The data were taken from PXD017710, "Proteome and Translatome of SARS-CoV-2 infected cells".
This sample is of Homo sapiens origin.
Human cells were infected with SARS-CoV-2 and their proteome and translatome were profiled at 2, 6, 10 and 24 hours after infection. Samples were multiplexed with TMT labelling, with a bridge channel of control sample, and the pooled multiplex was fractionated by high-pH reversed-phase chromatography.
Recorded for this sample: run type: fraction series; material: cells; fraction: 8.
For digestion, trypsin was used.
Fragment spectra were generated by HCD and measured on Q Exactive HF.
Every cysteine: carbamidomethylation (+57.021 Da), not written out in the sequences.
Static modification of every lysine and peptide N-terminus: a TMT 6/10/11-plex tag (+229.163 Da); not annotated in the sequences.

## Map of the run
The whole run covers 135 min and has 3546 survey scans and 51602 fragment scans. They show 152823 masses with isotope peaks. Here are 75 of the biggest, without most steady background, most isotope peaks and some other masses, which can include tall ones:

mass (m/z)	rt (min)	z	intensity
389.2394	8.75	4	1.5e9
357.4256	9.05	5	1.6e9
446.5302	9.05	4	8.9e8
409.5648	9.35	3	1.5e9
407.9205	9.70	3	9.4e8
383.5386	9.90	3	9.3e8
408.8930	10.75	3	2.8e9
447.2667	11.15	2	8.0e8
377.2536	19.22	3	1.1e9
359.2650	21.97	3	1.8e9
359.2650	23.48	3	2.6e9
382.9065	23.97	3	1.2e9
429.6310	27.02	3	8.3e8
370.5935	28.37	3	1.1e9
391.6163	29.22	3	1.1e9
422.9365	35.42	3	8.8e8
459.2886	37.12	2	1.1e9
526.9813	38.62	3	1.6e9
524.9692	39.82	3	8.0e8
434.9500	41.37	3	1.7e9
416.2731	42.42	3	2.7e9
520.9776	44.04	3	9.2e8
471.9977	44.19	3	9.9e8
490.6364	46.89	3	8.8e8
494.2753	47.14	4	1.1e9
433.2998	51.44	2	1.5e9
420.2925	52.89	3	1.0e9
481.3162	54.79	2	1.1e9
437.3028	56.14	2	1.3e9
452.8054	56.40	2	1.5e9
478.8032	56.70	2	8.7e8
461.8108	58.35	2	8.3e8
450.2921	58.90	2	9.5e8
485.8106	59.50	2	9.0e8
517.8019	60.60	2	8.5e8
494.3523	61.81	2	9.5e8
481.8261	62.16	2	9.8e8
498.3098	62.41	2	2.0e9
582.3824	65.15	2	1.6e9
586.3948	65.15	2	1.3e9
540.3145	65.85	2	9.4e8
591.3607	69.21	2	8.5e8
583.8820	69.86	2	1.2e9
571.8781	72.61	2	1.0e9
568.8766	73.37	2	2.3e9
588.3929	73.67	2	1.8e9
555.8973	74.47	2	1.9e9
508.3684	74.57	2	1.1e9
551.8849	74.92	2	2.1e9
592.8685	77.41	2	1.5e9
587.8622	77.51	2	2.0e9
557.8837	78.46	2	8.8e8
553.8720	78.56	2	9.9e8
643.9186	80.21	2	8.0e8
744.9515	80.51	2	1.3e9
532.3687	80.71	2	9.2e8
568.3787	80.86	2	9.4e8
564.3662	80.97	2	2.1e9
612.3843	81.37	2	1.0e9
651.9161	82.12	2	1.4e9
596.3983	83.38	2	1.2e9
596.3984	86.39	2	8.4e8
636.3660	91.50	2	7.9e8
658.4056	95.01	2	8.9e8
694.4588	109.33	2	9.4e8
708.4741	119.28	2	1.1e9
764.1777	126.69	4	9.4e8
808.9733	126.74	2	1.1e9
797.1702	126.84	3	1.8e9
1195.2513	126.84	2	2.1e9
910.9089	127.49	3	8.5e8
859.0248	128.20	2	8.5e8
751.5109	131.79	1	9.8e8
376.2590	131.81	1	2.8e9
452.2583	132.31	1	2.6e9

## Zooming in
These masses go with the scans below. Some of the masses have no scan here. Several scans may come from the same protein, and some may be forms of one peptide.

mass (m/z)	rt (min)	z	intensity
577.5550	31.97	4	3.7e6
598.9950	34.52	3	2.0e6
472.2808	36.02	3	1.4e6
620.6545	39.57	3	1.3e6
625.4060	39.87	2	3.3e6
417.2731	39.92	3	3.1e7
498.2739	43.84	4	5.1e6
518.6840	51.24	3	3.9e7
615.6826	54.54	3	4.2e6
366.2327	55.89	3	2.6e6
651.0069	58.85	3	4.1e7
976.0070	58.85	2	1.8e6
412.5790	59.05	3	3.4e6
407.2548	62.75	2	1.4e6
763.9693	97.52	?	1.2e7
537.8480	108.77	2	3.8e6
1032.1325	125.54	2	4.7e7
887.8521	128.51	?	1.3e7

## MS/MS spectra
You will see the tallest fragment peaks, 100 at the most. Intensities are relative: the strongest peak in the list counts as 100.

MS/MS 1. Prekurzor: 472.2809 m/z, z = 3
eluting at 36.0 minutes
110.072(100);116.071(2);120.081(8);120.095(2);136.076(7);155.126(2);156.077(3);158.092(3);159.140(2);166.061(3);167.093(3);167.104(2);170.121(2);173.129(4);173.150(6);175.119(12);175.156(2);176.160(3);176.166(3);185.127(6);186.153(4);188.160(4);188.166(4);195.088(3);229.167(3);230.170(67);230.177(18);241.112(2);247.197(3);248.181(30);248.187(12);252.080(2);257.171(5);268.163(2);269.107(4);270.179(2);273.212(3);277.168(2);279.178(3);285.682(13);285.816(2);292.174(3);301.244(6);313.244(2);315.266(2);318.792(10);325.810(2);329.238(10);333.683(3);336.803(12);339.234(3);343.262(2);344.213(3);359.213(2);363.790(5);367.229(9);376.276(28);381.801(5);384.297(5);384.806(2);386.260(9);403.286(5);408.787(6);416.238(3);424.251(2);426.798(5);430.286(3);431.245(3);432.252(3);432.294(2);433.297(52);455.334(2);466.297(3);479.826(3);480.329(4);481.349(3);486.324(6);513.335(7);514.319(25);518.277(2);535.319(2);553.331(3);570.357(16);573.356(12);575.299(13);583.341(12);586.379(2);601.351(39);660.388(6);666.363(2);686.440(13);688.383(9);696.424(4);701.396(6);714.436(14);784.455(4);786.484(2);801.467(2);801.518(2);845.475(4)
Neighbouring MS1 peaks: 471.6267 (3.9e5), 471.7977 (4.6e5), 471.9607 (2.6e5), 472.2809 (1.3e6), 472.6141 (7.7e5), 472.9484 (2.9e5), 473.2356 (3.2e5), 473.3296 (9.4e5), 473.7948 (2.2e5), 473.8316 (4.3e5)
Interpreted peaks: 376.28 y1+; 433.30 y2+; 570.36 y3+; 285.68 y3++; 701.40 y4+; 329.24 b1+; 386.26 b2+; 514.32 b3+; 601.35 b4+; 714.44 b5+; 845.48 b6+; 553.33 y3-NH3+; 277.17 y3-NH3++; 583.34 b4-H2O+; 696.42 b5-H2O+; 301.24 a1+; 486.32 a3+; 573.36 a4+; 686.44 a5+; 167.09 internal HG-CO; 195.09 internal HG; 241.11 internal MH-CO; 269.11 internal MH; 110.07 immonium H; 230.17 tag ion
Top candidate: VGQSIMHGK - very strong, 99%
Protein: Adenylate cyclase type 9 (ADCY9, O60503)
Probable second peptide in the scan: NSSGLIVHK [z=3] - 431.25 b2+; 513.34 y2+; 518.28 b3+; 575.30 b4+; 688.38 b5+; 801.47 b6+

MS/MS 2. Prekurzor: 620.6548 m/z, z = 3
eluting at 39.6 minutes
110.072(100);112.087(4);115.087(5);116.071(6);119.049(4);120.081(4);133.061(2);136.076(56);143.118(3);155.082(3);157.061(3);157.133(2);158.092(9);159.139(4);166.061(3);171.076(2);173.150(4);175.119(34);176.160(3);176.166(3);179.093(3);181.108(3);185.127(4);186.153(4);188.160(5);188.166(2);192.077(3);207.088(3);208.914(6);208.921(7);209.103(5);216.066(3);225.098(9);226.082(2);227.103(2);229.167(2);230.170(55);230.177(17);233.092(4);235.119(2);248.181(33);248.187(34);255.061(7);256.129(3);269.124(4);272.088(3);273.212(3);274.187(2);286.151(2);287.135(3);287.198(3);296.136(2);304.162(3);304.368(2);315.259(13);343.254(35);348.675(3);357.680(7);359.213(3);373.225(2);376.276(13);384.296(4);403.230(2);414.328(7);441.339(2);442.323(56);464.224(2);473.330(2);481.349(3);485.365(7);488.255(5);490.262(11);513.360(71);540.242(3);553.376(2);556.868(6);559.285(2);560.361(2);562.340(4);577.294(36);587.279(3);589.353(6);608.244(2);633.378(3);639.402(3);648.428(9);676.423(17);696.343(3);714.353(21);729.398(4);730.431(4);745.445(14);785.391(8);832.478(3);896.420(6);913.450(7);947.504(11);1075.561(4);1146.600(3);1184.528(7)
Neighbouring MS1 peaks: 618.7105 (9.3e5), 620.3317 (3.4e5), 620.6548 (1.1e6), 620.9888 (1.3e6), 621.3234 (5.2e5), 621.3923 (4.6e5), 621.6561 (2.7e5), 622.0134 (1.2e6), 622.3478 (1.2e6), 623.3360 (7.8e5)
Interpreted peaks: 175.12 y1+; 304.16 y2+; 403.23 y3+; 490.26 y4+; 577.29 y5+; 714.35 y6+; 357.68 y6++; 785.39 y7+; 913.45 y8+; 1184.53 y11+; 343.25 b1+; 442.32 b2+; 513.36 b3+; 676.42 b4+; 745.45 b5+; 832.48 b6+; 947.50 b7+; 1075.56 b8+; 1146.60 b9+; 158.09 y1-NH3+; 286.15 y2-H2O+; 287.14 y2-NH3+; 559.29 y5-H2O+; 696.34 y6-H2O+; 348.68 y6-H2O++; 896.42 y8-NH3+; 315.26 a1+; 414.33 a2+; 485.37 a3+; 648.43 a4+; 157.06 internal S[Dehydrated]S; 181.11 internal AH-CO; 207.09 internal HS-H2O; 209.10 internal AH; 225.10 internal HS; 233.09 internal YS[Dehydrated]; 272.09 internal S[Dehydrated]SD; 296.14 internal AHS; 110.07 immonium H; 112.09 immonium R-NH3; 136.08 immonium Y; 230.17 tag ion
Top candidate: LVAYS[Dehydrated]SDQAHSSVER - moderate, 80%; LVAYSS[Dehydrated]DQAHSSVER - very weak, 10%
Protein: Aromatic-L-amino-acid decarboxylase (DDC, P20711)

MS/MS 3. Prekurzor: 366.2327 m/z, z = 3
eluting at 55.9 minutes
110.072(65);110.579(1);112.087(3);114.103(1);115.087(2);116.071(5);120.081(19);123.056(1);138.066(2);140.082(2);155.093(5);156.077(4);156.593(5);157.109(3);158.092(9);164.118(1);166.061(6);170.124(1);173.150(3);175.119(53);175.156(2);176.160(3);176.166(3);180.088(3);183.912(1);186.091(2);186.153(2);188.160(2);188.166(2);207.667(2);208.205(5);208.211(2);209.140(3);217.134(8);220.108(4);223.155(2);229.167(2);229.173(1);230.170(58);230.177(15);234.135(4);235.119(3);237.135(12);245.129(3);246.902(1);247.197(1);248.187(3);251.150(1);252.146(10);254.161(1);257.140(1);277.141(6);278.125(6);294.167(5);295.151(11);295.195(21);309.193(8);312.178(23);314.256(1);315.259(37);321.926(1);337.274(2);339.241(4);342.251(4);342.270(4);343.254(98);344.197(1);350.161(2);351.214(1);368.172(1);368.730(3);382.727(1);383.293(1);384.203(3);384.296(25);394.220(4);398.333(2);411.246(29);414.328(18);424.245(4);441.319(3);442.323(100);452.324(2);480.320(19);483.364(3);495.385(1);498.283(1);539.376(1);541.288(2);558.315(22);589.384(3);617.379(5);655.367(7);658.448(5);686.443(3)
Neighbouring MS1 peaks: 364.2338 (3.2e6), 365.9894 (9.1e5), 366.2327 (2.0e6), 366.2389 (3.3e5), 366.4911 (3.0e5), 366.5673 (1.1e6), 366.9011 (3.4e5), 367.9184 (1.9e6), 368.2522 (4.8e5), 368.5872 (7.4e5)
Interpreted peaks: 175.12 y1+; 312.18 y2+; 156.59 y2++; 411.25 y3+; 558.32 y4+; 655.37 y5+; 343.25 b1+; 442.32 b2+; 539.38 b3+; 686.44 b4+; 157.11 y1-H2O+; 158.09 y1-NH3+; 294.17 y2-H2O+; 295.15 y2-NH3+; 394.22 y3-NH3+; 541.29 y4-NH3+; 315.26 a1+; 414.33 a2+; 658.45 a4+; 209.14 internal VH-CO; 217.13 internal PF-CO; 237.14 internal VH; 245.13 internal PF; 344.20 internal VPF; 384.20 internal FVH; 110.07 immonium H; 112.09 immonium R-NH3; 120.08 immonium F; 230.17 tag ion
Top candidate: LVPFVHR - very strong, 99%
Protein: FHF complex subunit HOOK-interacting protein 1B (FHIP1B, Q8N612)

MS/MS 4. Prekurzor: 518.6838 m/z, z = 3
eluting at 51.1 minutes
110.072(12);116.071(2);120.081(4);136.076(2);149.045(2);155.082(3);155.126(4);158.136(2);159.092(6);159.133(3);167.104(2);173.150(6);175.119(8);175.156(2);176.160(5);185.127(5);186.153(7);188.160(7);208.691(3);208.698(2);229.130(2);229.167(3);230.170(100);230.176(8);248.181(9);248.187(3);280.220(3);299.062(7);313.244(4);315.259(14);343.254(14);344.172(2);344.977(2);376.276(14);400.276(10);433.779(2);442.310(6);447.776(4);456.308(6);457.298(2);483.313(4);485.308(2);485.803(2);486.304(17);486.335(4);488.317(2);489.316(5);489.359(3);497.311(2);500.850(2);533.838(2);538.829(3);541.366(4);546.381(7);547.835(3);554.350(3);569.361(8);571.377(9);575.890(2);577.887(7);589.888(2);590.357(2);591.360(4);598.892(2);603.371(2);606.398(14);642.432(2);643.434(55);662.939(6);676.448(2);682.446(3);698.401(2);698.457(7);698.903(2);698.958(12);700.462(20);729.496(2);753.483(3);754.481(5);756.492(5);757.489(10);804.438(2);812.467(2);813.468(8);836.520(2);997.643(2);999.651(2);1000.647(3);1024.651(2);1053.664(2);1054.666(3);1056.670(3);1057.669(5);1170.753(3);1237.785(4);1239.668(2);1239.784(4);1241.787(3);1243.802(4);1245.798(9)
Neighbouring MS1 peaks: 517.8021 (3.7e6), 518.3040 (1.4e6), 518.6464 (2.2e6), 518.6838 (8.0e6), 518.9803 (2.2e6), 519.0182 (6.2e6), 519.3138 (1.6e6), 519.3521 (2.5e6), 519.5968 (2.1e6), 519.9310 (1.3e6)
Interpreted peaks: 376.28 y1+; 489.36 y2+; 546.38 y3+; 643.43 y4+; 500.85 y5++; 577.89 y7++; 606.40 y8++; 343.25 b1+; 400.28 b2+; 554.35 b4+; 456.31 b5++; 589.89 b8++; 315.26 a1+; 569.36 internal GPGK; 230.17 tag ion
Top candidate: LGPGKPGLK - strong, 95%
Protein: Survival motor neuron protein (SMN1, Q16637)

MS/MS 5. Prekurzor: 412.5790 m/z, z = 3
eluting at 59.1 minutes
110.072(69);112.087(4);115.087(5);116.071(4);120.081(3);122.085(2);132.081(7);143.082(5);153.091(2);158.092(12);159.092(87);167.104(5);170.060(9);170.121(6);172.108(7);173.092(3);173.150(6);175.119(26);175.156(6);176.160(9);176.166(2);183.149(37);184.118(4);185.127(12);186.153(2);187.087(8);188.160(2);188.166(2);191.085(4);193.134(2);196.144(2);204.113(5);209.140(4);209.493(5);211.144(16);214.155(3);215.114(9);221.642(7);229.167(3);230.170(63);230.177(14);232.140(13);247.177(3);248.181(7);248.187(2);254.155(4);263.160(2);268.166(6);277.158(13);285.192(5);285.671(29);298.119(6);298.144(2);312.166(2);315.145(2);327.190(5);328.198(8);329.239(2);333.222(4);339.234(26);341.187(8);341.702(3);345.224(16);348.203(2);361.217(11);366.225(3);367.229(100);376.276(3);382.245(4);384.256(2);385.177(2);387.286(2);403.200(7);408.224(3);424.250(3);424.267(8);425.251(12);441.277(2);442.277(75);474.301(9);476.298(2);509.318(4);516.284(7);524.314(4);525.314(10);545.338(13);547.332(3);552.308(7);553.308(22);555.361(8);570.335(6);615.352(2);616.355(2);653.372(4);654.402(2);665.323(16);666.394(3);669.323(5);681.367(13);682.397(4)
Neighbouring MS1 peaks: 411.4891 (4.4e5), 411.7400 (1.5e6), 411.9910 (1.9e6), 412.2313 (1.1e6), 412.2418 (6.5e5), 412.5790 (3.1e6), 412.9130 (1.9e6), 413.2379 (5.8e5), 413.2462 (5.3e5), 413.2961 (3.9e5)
Interpreted peaks: 175.12 y1+; 232.14 y2+; 345.22 y3+; 442.28 y4+; 221.64 y4++; 555.36 y5+; 367.23 b1+; 184.12 b1++; 553.31 b2+; 277.16 b2++; 681.37 b3+; 341.19 b3++; 158.09 y1-NH3+; 215.11 y2-NH3+; 328.20 y3-NH3+; 424.27 y4-H2O+; 425.25 y4-NH3+; 666.39 y6-NH3+; 339.23 a1+; 525.31 a2+; 653.37 a3+; 183.15 internal IP-CO; 211.14 internal IP; 268.17 internal PLG; 315.15 internal WQ; 110.07 immonium H; 112.09 immonium R-NH3; 159.09 immonium W; 230.17 tag ion
Top candidate: HWQIPLGR - very strong, 99%
Protein: Aromatic-L-amino-acid decarboxylase (DDC, P20711)

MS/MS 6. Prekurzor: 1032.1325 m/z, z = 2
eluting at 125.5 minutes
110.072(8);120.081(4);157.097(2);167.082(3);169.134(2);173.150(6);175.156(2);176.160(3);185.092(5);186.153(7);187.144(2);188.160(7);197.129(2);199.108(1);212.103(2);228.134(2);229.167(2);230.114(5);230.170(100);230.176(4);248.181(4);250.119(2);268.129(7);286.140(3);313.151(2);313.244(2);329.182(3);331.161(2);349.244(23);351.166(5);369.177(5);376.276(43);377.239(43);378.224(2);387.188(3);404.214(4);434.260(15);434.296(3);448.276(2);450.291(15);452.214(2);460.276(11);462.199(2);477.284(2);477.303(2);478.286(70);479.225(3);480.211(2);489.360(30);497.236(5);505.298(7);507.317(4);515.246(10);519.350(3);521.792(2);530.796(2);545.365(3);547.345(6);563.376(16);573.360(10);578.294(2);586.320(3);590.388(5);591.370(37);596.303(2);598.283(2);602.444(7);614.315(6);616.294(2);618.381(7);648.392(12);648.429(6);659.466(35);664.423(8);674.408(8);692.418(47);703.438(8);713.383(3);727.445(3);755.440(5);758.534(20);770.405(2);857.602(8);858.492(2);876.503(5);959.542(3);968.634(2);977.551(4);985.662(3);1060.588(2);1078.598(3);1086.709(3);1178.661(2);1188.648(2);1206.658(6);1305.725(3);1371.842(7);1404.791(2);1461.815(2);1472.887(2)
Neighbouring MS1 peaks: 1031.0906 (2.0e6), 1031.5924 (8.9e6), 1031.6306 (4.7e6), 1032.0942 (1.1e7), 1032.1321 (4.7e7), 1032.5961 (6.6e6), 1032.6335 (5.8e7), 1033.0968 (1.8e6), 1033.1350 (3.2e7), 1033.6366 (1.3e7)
Interpreted peaks: 376.28 y1+; 489.36 y2+; 602.44 y3+; 659.47 y4+; 758.53 y5+; 857.60 y6+; 985.66 y7+; 1086.71 y8+; 1371.84 y11+; 1472.89 y12+; 377.24 b1+; 478.29 b2+; 591.37 b3+; 692.42 b4+; 876.50 b6+; 977.55 b7+; 1078.60 b8+; 1206.66 b9+; 1305.73 b10+; 1404.79 b11+; 1461.82 b12+; 968.63 y7-NH3+; 460.28 b2-H2O+; 573.36 b3-H2O+; 674.41 b4-H2O+; 858.49 b6-H2O+; 959.54 b7-H2O+; 1060.59 b8-H2O+; 1188.65 b9-H2O+; 349.24 a1+; 450.29 a2+; 563.38 a3+; 664.42 a4+; 1178.66 a9+; 157.10 internal VG; 167.08 internal PS-H2O; 185.09 internal PS; 199.11 internal TP; 212.10 internal TQ-H2O; 228.13 internal QV; 230.11 internal TQ; 268.13 internal TPS-H2O; 286.14 internal TPS; 313.15 internal TTQ-H2O; 329.18 internal TQV; 331.16 internal TTQ; 387.19 internal TPST; 515.25 internal PSTTQ; 614.32 internal PSTTQV; 120.08 immonium F; 230.17 tag ion
Top candidate: FTITPSTTQVVGILK - very strong, 99%
Protein: F-actin-capping protein subunit alpha-2 (CAPZA2, P47755)

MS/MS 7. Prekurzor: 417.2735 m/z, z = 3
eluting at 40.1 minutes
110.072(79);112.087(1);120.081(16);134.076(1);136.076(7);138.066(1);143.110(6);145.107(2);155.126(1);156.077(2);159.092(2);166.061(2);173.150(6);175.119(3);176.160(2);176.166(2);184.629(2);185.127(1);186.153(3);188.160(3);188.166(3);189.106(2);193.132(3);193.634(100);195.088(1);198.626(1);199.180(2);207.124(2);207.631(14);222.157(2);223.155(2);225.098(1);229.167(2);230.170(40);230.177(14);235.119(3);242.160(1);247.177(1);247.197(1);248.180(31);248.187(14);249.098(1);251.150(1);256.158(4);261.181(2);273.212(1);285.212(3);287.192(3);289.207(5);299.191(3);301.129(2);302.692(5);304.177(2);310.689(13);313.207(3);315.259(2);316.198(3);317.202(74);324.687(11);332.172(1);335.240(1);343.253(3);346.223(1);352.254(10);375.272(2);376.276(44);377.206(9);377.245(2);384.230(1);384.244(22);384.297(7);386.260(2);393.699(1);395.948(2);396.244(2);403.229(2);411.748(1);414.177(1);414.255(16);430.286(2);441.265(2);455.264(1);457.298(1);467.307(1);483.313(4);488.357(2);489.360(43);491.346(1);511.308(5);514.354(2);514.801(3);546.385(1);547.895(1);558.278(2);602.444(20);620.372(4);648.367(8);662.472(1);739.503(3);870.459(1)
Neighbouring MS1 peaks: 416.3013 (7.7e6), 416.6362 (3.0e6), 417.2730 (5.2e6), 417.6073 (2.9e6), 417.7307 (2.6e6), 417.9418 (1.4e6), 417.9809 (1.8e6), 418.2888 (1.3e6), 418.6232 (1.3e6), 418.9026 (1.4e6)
Interpreted peaks: 376.28 y1+; 489.36 y2+; 602.44 y3+; 739.50 y4+; 467.31 y6++; 317.20 b1+; 414.26 b2+; 511.31 b3+; 648.37 b4+; 324.69 b4++; 396.24 b2-H2O+; 289.21 a1+; 386.26 a2+; 483.31 a3+; 620.37 a4+; 207.12 internal PH-CO; 223.16 internal HL-CO; 235.12 internal PH; 251.15 internal HL; 332.17 internal PPH; 110.07 immonium H; 230.17 tag ion
Top candidate: SPPHLIK - very strong, 99%
Protein: Polypeptide N-acetylgalactosaminyltransferase 2 (GALNT2, Q10471) (or a close relative)

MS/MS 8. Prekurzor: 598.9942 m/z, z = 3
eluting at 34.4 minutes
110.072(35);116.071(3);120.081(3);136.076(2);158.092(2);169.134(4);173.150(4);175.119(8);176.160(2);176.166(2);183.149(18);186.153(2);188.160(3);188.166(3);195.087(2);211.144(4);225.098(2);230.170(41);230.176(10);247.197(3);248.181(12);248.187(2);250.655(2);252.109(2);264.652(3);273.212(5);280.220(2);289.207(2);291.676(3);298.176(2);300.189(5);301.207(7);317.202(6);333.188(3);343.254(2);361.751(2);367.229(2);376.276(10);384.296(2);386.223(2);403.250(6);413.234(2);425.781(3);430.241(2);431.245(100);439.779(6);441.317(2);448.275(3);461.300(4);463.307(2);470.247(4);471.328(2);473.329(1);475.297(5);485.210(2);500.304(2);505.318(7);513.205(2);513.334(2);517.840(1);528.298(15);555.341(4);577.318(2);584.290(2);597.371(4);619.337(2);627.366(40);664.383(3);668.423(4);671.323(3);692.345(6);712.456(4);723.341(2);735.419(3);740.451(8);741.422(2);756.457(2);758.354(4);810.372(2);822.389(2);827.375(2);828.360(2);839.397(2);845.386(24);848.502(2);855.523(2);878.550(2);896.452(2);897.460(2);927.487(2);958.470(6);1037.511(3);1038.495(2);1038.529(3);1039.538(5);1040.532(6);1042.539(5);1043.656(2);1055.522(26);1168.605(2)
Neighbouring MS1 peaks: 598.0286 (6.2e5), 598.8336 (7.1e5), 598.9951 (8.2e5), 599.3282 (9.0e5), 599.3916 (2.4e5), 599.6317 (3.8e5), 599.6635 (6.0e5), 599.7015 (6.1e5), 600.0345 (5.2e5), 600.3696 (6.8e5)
Interpreted peaks: 175.12 y1+; 333.19 y3+; 470.25 y4+; 584.29 y5+; 671.32 y6+; 758.35 y7+; 845.39 y8+; 958.47 y9+; 1055.52 y10+; 1168.61 y11+; 317.20 b1+; 431.25 b2+; 528.30 b3+; 627.37 b4+; 740.45 b5+; 158.09 y1-NH3+; 827.38 y8-H2O+; 828.36 y8-NH3+; 1037.51 y10-H2O+; 1038.50 y10-NH3+; 413.23 b2-H2O+; 289.21 a1+; 403.25 a2+; 500.30 a3+; 712.46 a5+; 183.15 internal IP-CO; 211.14 internal IP; 225.10 internal HS; 252.11 internal NH; 298.18 internal PIS; 110.07 immonium H; 230.17 tag ion
Top candidate: SNPVIPISSSNHSAR - very strong, 99%
Protein: CCR4-NOT transcription complex subunit 4 (CNOT4, O95628)

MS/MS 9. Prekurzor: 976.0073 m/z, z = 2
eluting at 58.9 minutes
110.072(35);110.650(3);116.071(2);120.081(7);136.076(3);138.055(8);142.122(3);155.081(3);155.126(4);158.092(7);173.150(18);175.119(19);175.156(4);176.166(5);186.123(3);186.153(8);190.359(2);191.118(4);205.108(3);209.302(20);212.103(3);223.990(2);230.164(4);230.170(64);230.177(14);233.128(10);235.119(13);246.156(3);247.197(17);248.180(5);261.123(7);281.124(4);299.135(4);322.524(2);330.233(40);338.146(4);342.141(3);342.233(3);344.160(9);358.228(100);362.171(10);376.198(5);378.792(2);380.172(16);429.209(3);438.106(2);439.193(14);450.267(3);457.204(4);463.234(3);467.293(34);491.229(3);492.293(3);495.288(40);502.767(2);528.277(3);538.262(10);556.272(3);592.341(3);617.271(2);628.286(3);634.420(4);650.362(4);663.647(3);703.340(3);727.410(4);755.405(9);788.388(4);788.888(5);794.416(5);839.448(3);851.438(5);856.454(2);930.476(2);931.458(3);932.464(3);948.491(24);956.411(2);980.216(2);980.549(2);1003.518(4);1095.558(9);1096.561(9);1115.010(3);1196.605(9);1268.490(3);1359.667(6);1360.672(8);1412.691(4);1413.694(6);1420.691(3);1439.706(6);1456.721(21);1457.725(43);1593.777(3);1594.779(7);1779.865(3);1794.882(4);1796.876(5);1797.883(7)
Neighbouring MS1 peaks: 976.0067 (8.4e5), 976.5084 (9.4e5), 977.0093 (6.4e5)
Interpreted peaks: 175.12 y1+; 246.16 y2+; 492.29 y4+; 650.36 y6+; 794.42 y8+; 851.44 y9+; 948.49 y10+; 1095.56 y11+; 1196.61 y12+; 1359.67 y13+; 1456.72 y14+; 1593.78 y15+; 358.23 b1+; 495.29 b2+; 592.34 b3+; 755.41 b4+; 856.45 b5+; 1003.52 b6+; 158.09 y1-NH3+; 376.20 y3-NH3+; 930.48 y10-H2O+; 931.46 y10-NH3+; 1439.71 y14-NH3+; 788.39 y15-H2O++; 788.89 y15-NH3++; 330.23 a1+; 467.29 a2+; 727.41 a4+; 155.08 internal PG; 212.10 internal PGG; 233.13 internal PY-CO; 235.12 internal HP; 261.12 internal PY; 299.14 internal PGGS; 344.16 internal PYT-H2O; 362.17 internal PYT; 457.20 internal PGGSGT; 110.07 immonium H; 120.08 immonium F; 136.08 immonium Y; 230.17 tag ion; 932.46 y10-NH3+ isotope; 1096.56 y11+ isotope; 1360.67 y13+ isotope
Top candidate: QHPYTFPGGSGTVFAR - very strong, 99%
Protein: Polypeptide N-acetylgalactosaminyltransferase 2 (GALNT2, Q10471)

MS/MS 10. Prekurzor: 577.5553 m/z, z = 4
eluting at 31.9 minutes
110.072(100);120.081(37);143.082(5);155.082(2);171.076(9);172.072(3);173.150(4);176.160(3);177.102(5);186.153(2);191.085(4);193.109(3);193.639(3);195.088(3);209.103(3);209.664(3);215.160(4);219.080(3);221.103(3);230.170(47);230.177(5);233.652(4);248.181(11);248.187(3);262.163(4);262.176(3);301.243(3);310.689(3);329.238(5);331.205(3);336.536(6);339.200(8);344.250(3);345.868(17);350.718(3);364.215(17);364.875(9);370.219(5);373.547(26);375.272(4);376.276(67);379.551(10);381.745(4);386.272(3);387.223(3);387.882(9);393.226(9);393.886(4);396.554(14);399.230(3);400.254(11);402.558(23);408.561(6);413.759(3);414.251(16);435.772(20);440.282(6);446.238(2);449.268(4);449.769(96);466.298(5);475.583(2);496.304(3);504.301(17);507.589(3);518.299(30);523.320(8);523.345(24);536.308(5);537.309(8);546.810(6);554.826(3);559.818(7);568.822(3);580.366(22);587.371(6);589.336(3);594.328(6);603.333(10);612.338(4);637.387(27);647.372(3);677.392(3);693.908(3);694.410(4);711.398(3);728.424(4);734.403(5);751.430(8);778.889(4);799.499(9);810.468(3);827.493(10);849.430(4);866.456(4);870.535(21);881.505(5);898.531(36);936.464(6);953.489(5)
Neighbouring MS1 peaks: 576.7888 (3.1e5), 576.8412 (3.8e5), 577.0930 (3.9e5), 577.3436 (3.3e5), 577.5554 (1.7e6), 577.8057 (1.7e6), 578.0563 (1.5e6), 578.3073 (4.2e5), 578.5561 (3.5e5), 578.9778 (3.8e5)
Interpreted peaks: 376.28 y1+; 523.35 y2+; 262.18 y2++; 580.37 y3+; 637.39 y4+; 751.43 y5+; 866.46 y6+; 953.49 y7+; 386.27 b1+; 193.64 b1++; 728.42 b5+; 827.49 b6+; 414.25 b6++; 898.53 b7+; 449.77 b7++; 518.30 b8++; 345.87 b8+++; 568.82 b9++; 379.55 b9+++; 612.34 b10++; 408.56 b10+++; 778.89 b13++; 734.40 y5-NH3+; 849.43 y6-NH3+; 936.46 y7-NH3+; 440.28 b2-NH3+; 711.40 b5-NH3+; 810.47 b6-NH3+; 881.51 b7-NH3+; 559.82 b9-H2O++; 603.33 b10-H2O++; 799.50 a6+; 870.54 a7+; 172.07 internal NG; 191.09 internal SM-CO; 209.10 internal AH; 219.08 internal SM; 110.07 immonium H; 120.08 immonium F; 230.17 tag ion
Top candidate: RAPSSVAHTSMSDNGGFK - very strong, 99%
Protein: U5 small nuclear ribonucleoprotein TSSC4 (TSSC4, Q9Y5U2)

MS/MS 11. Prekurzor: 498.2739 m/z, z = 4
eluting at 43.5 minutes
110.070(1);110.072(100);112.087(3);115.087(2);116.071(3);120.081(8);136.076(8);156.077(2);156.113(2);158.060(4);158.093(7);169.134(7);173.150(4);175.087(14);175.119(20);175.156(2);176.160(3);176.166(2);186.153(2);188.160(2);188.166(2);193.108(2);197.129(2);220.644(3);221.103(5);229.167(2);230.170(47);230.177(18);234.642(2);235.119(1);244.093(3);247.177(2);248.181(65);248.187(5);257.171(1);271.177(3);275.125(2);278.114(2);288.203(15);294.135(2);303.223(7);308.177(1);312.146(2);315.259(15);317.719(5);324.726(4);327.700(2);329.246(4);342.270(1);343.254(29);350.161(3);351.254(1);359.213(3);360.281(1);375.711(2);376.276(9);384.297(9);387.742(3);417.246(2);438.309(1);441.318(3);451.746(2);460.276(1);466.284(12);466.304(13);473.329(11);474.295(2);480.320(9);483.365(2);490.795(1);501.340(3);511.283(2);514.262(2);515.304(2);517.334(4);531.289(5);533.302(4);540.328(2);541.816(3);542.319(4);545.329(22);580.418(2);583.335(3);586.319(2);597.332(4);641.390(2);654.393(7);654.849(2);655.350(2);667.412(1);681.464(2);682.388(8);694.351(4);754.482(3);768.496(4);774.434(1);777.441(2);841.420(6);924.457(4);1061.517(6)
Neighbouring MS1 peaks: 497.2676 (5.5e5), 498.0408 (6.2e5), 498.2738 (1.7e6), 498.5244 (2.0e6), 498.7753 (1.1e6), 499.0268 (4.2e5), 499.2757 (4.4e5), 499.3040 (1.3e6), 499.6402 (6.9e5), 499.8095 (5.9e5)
Interpreted peaks: none
Top candidate: unknown

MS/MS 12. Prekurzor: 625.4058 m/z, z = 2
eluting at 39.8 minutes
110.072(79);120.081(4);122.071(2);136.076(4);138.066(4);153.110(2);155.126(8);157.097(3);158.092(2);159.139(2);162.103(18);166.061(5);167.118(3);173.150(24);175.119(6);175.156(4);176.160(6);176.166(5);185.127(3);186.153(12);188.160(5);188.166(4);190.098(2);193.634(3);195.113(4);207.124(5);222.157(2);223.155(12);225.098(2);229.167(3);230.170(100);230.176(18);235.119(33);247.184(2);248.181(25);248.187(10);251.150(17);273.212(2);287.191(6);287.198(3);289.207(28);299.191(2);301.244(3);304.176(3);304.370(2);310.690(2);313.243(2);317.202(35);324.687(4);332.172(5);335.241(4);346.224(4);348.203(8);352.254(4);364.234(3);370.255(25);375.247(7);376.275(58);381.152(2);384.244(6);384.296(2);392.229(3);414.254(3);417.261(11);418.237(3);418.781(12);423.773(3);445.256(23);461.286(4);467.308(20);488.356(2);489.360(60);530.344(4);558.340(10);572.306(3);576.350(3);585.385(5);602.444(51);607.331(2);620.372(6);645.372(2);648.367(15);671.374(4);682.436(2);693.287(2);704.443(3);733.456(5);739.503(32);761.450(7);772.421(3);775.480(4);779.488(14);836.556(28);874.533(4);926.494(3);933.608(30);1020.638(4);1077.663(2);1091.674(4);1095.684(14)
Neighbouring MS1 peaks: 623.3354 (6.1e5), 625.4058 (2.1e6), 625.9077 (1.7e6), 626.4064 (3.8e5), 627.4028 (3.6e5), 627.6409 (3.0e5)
Same neutral mass as scan 7, in a different charge state and at about the same time. Shared peaks include that scan's b2+, b4+, b4++, y1+, y2+, y3+, y4+ and y6++.
Interpreted peaks: 376.28 y1+; 489.36 y2+; 602.44 y3+; 739.50 y4+; 370.26 y4++; 836.56 y5+; 418.78 y5++; 933.61 y6+; 467.31 y6++; 317.20 b1+; 414.25 b2+; 648.37 b4+; 324.69 b4++; 761.45 b5+; 874.53 b6+; 289.21 a1+; 620.37 a4+; 733.46 a5+; 167.12 internal PP-CO; 195.11 internal PP; 207.12 internal PH-CO; 223.16 internal HL-CO; 235.12 internal PH; 251.15 internal HL; 332.17 internal PPH; 348.20 internal PHL; 364.23 internal HLI; 445.26 internal PPHL; 461.29 internal PHLI; 558.34 internal PPHLI; 110.07 immonium H; 230.17 tag ion
Top candidate: SPPHLIK - very strong, 99%
Protein: Polypeptide N-acetylgalactosaminyltransferase 2 (GALNT2, Q10471) (or a close relative)

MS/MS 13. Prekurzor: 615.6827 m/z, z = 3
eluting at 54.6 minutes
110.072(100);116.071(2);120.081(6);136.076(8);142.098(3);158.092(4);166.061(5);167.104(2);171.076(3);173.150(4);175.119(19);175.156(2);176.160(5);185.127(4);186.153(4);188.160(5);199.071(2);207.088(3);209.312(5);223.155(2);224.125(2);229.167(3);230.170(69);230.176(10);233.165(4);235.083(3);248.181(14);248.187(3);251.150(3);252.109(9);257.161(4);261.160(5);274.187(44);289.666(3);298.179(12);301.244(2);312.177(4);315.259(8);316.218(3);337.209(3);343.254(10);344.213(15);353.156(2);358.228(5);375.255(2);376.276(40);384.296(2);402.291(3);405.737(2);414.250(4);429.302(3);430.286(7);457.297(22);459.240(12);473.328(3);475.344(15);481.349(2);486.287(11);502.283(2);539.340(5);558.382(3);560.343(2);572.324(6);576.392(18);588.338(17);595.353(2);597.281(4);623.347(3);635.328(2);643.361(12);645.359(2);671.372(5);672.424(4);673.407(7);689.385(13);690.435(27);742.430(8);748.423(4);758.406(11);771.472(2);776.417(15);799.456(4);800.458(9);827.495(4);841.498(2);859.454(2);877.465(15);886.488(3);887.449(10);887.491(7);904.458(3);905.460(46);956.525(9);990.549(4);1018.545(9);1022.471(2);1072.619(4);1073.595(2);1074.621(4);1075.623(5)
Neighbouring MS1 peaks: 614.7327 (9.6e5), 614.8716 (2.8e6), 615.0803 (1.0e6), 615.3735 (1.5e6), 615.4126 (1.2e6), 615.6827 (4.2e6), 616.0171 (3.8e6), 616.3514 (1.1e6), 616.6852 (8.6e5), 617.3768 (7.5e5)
Interpreted peaks: 376.28 y1+; 475.34 y2+; 576.39 y3+; 690.44 y4+; 827.50 y5+; 414.25 y5++; 344.21 b1+; 457.30 b2+; 588.34 b3+; 689.39 b4+; 776.42 b5+; 905.46 b6+; 1018.55 b7+; 635.33 b9++; 558.38 y3-H2O+; 672.42 y4-H2O+; 673.41 y4-NH3+; 337.21 y4-NH3++; 405.74 y5-NH3++; 671.37 b4-H2O+; 758.41 b5-H2O+; 887.45 b6-H2O+; 316.22 a1+; 429.30 a2+; 560.34 a3+; 748.42 a5+; 877.47 a6+; 990.55 a7+; 223.16 internal IH-CO; 251.15 internal IH; 252.11 internal HN; 353.16 internal HNT; 110.07 immonium H; 230.17 tag ion
Top candidate: NLMTSEIHNTVK - very strong, 99%
Protein: Centromere/kinetochore protein zw10 homolog (ZW10, O43264)

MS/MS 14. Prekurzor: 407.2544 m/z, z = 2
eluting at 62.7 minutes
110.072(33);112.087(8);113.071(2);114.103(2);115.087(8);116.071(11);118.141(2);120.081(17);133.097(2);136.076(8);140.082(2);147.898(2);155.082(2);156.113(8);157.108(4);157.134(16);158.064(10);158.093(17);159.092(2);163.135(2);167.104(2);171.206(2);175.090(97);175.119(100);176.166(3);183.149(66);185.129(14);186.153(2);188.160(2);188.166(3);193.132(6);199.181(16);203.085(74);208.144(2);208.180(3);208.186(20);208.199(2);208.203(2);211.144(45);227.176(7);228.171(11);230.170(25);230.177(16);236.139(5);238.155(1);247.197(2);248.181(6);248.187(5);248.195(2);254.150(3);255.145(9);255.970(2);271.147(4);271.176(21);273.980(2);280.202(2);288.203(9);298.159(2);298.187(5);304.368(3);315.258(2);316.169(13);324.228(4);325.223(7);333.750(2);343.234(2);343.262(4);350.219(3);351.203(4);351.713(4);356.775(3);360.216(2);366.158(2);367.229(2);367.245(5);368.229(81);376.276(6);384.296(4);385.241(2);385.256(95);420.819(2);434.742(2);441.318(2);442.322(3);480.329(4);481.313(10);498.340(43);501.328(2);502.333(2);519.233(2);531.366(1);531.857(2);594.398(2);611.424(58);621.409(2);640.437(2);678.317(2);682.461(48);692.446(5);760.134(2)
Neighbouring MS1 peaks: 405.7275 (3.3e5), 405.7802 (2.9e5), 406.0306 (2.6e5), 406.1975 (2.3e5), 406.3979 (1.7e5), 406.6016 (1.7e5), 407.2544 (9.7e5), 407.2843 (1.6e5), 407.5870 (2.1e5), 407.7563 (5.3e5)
Interpreted peaks: none
Top candidate: unidentified

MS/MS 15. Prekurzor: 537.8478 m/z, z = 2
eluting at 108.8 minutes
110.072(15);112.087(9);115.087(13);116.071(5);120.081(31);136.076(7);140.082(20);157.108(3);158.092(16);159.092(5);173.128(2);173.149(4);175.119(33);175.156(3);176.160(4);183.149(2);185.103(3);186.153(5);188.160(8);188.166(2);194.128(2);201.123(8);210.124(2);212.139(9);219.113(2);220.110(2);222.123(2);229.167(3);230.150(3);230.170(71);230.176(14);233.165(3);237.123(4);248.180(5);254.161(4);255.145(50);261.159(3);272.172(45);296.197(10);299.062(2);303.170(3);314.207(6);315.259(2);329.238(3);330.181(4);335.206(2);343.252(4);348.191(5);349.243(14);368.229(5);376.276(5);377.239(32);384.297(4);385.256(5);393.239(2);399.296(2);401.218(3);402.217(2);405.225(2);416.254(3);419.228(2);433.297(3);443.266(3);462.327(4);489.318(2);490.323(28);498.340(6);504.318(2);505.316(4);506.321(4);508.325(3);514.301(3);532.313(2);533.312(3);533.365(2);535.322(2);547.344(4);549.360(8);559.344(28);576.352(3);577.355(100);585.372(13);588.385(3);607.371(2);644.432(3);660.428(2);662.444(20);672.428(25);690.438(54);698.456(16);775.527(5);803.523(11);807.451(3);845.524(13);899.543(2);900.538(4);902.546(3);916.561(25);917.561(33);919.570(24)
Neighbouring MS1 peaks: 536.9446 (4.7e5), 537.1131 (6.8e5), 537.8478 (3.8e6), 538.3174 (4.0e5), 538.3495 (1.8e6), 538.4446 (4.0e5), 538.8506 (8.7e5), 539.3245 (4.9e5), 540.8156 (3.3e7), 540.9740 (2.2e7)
Interpreted peaks: 175.12 y1+; 272.17 y2+; 385.26 y3+; 498.34 y4+; 585.37 y5+; 698.46 y6+; 377.24 b1+; 490.32 b2+; 577.36 b3+; 690.44 b4+; 803.52 b5+; 157.11 y1-H2O+; 158.09 y1-NH3+; 254.16 y2-H2O+; 255.15 y2-NH3+; 368.23 y3-NH3+; 559.34 b3-H2O+; 672.43 b4-H2O+; 349.24 a1+; 462.33 a2+; 549.36 a3+; 662.44 a4+; 775.53 a5+; 173.13 internal LS-CO; 201.12 internal LS; 296.20 internal LSL-H2O; 314.21 internal LSL; 112.09 immonium R-NH3; 120.08 immonium F; 230.17 tag ion
Top candidate: FLSLIPR - very strong, 99%
Protein: FHF complex subunit HOOK-interacting protein 1B (FHIP1B, Q8N612)

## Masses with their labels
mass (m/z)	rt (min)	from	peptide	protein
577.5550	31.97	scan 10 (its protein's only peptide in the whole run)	RAPSSVAHTSMSDNGGFK	TSSC4 (rests on one peptide)
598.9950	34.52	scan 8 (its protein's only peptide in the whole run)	SNPVIPISSSNHSAR	CNOT4 (rests on one peptide)
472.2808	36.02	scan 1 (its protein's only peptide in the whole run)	VGQSIMHGK	ADCY9 (rests on one peptide)
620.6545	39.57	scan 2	LVAYS[Dehydrated]SDQAHSSVER (site uncertain)	DDC
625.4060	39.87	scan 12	SPPHLIK	GALNT2 (or a close relative)
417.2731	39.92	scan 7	SPPHLIK	GALNT2 (or a close relative)
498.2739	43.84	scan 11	unknown	-
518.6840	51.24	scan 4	LGPGKPGLK	SMN1
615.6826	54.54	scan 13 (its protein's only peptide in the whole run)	NLMTSEIHNTVK	ZW10 (rests on one peptide)
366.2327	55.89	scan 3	LVPFVHR	FHIP1B
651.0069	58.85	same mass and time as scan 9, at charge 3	QHPYTFPGGSGTVFAR	GALNT2
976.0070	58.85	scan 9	QHPYTFPGGSGTVFAR	GALNT2
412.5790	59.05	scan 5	HWQIPLGR	DDC
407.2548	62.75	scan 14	unknown	-
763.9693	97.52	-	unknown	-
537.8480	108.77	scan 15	FLSLIPR	FHIP1B
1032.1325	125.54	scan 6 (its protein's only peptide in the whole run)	FTITPSTTQVVGILK	CAPZA2 (rests on one peptide)
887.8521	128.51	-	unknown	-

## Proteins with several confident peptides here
- Scans 2 and 5: 2 peptides of Aromatic-L-amino-acid decarboxylase (DDC, P20711). These scans cover residues 183-197 and 348-355 of its 480 residues.
- Scans 3 and 15: 2 peptides of FHF complex subunit HOOK-interacting protein 1B (FHIP1B, Q8N612). These scans cover residues 216-222 and 453-459 of its 972 residues.
- Scans 7, 9 and 12: 2 peptides of Polypeptide N-acetylgalactosaminyltransferase 2 (GALNT2, Q10471). These scans cover residues 163-169 and 364-379 of its 571 residues. 1 of the peptides could also come from a close relative.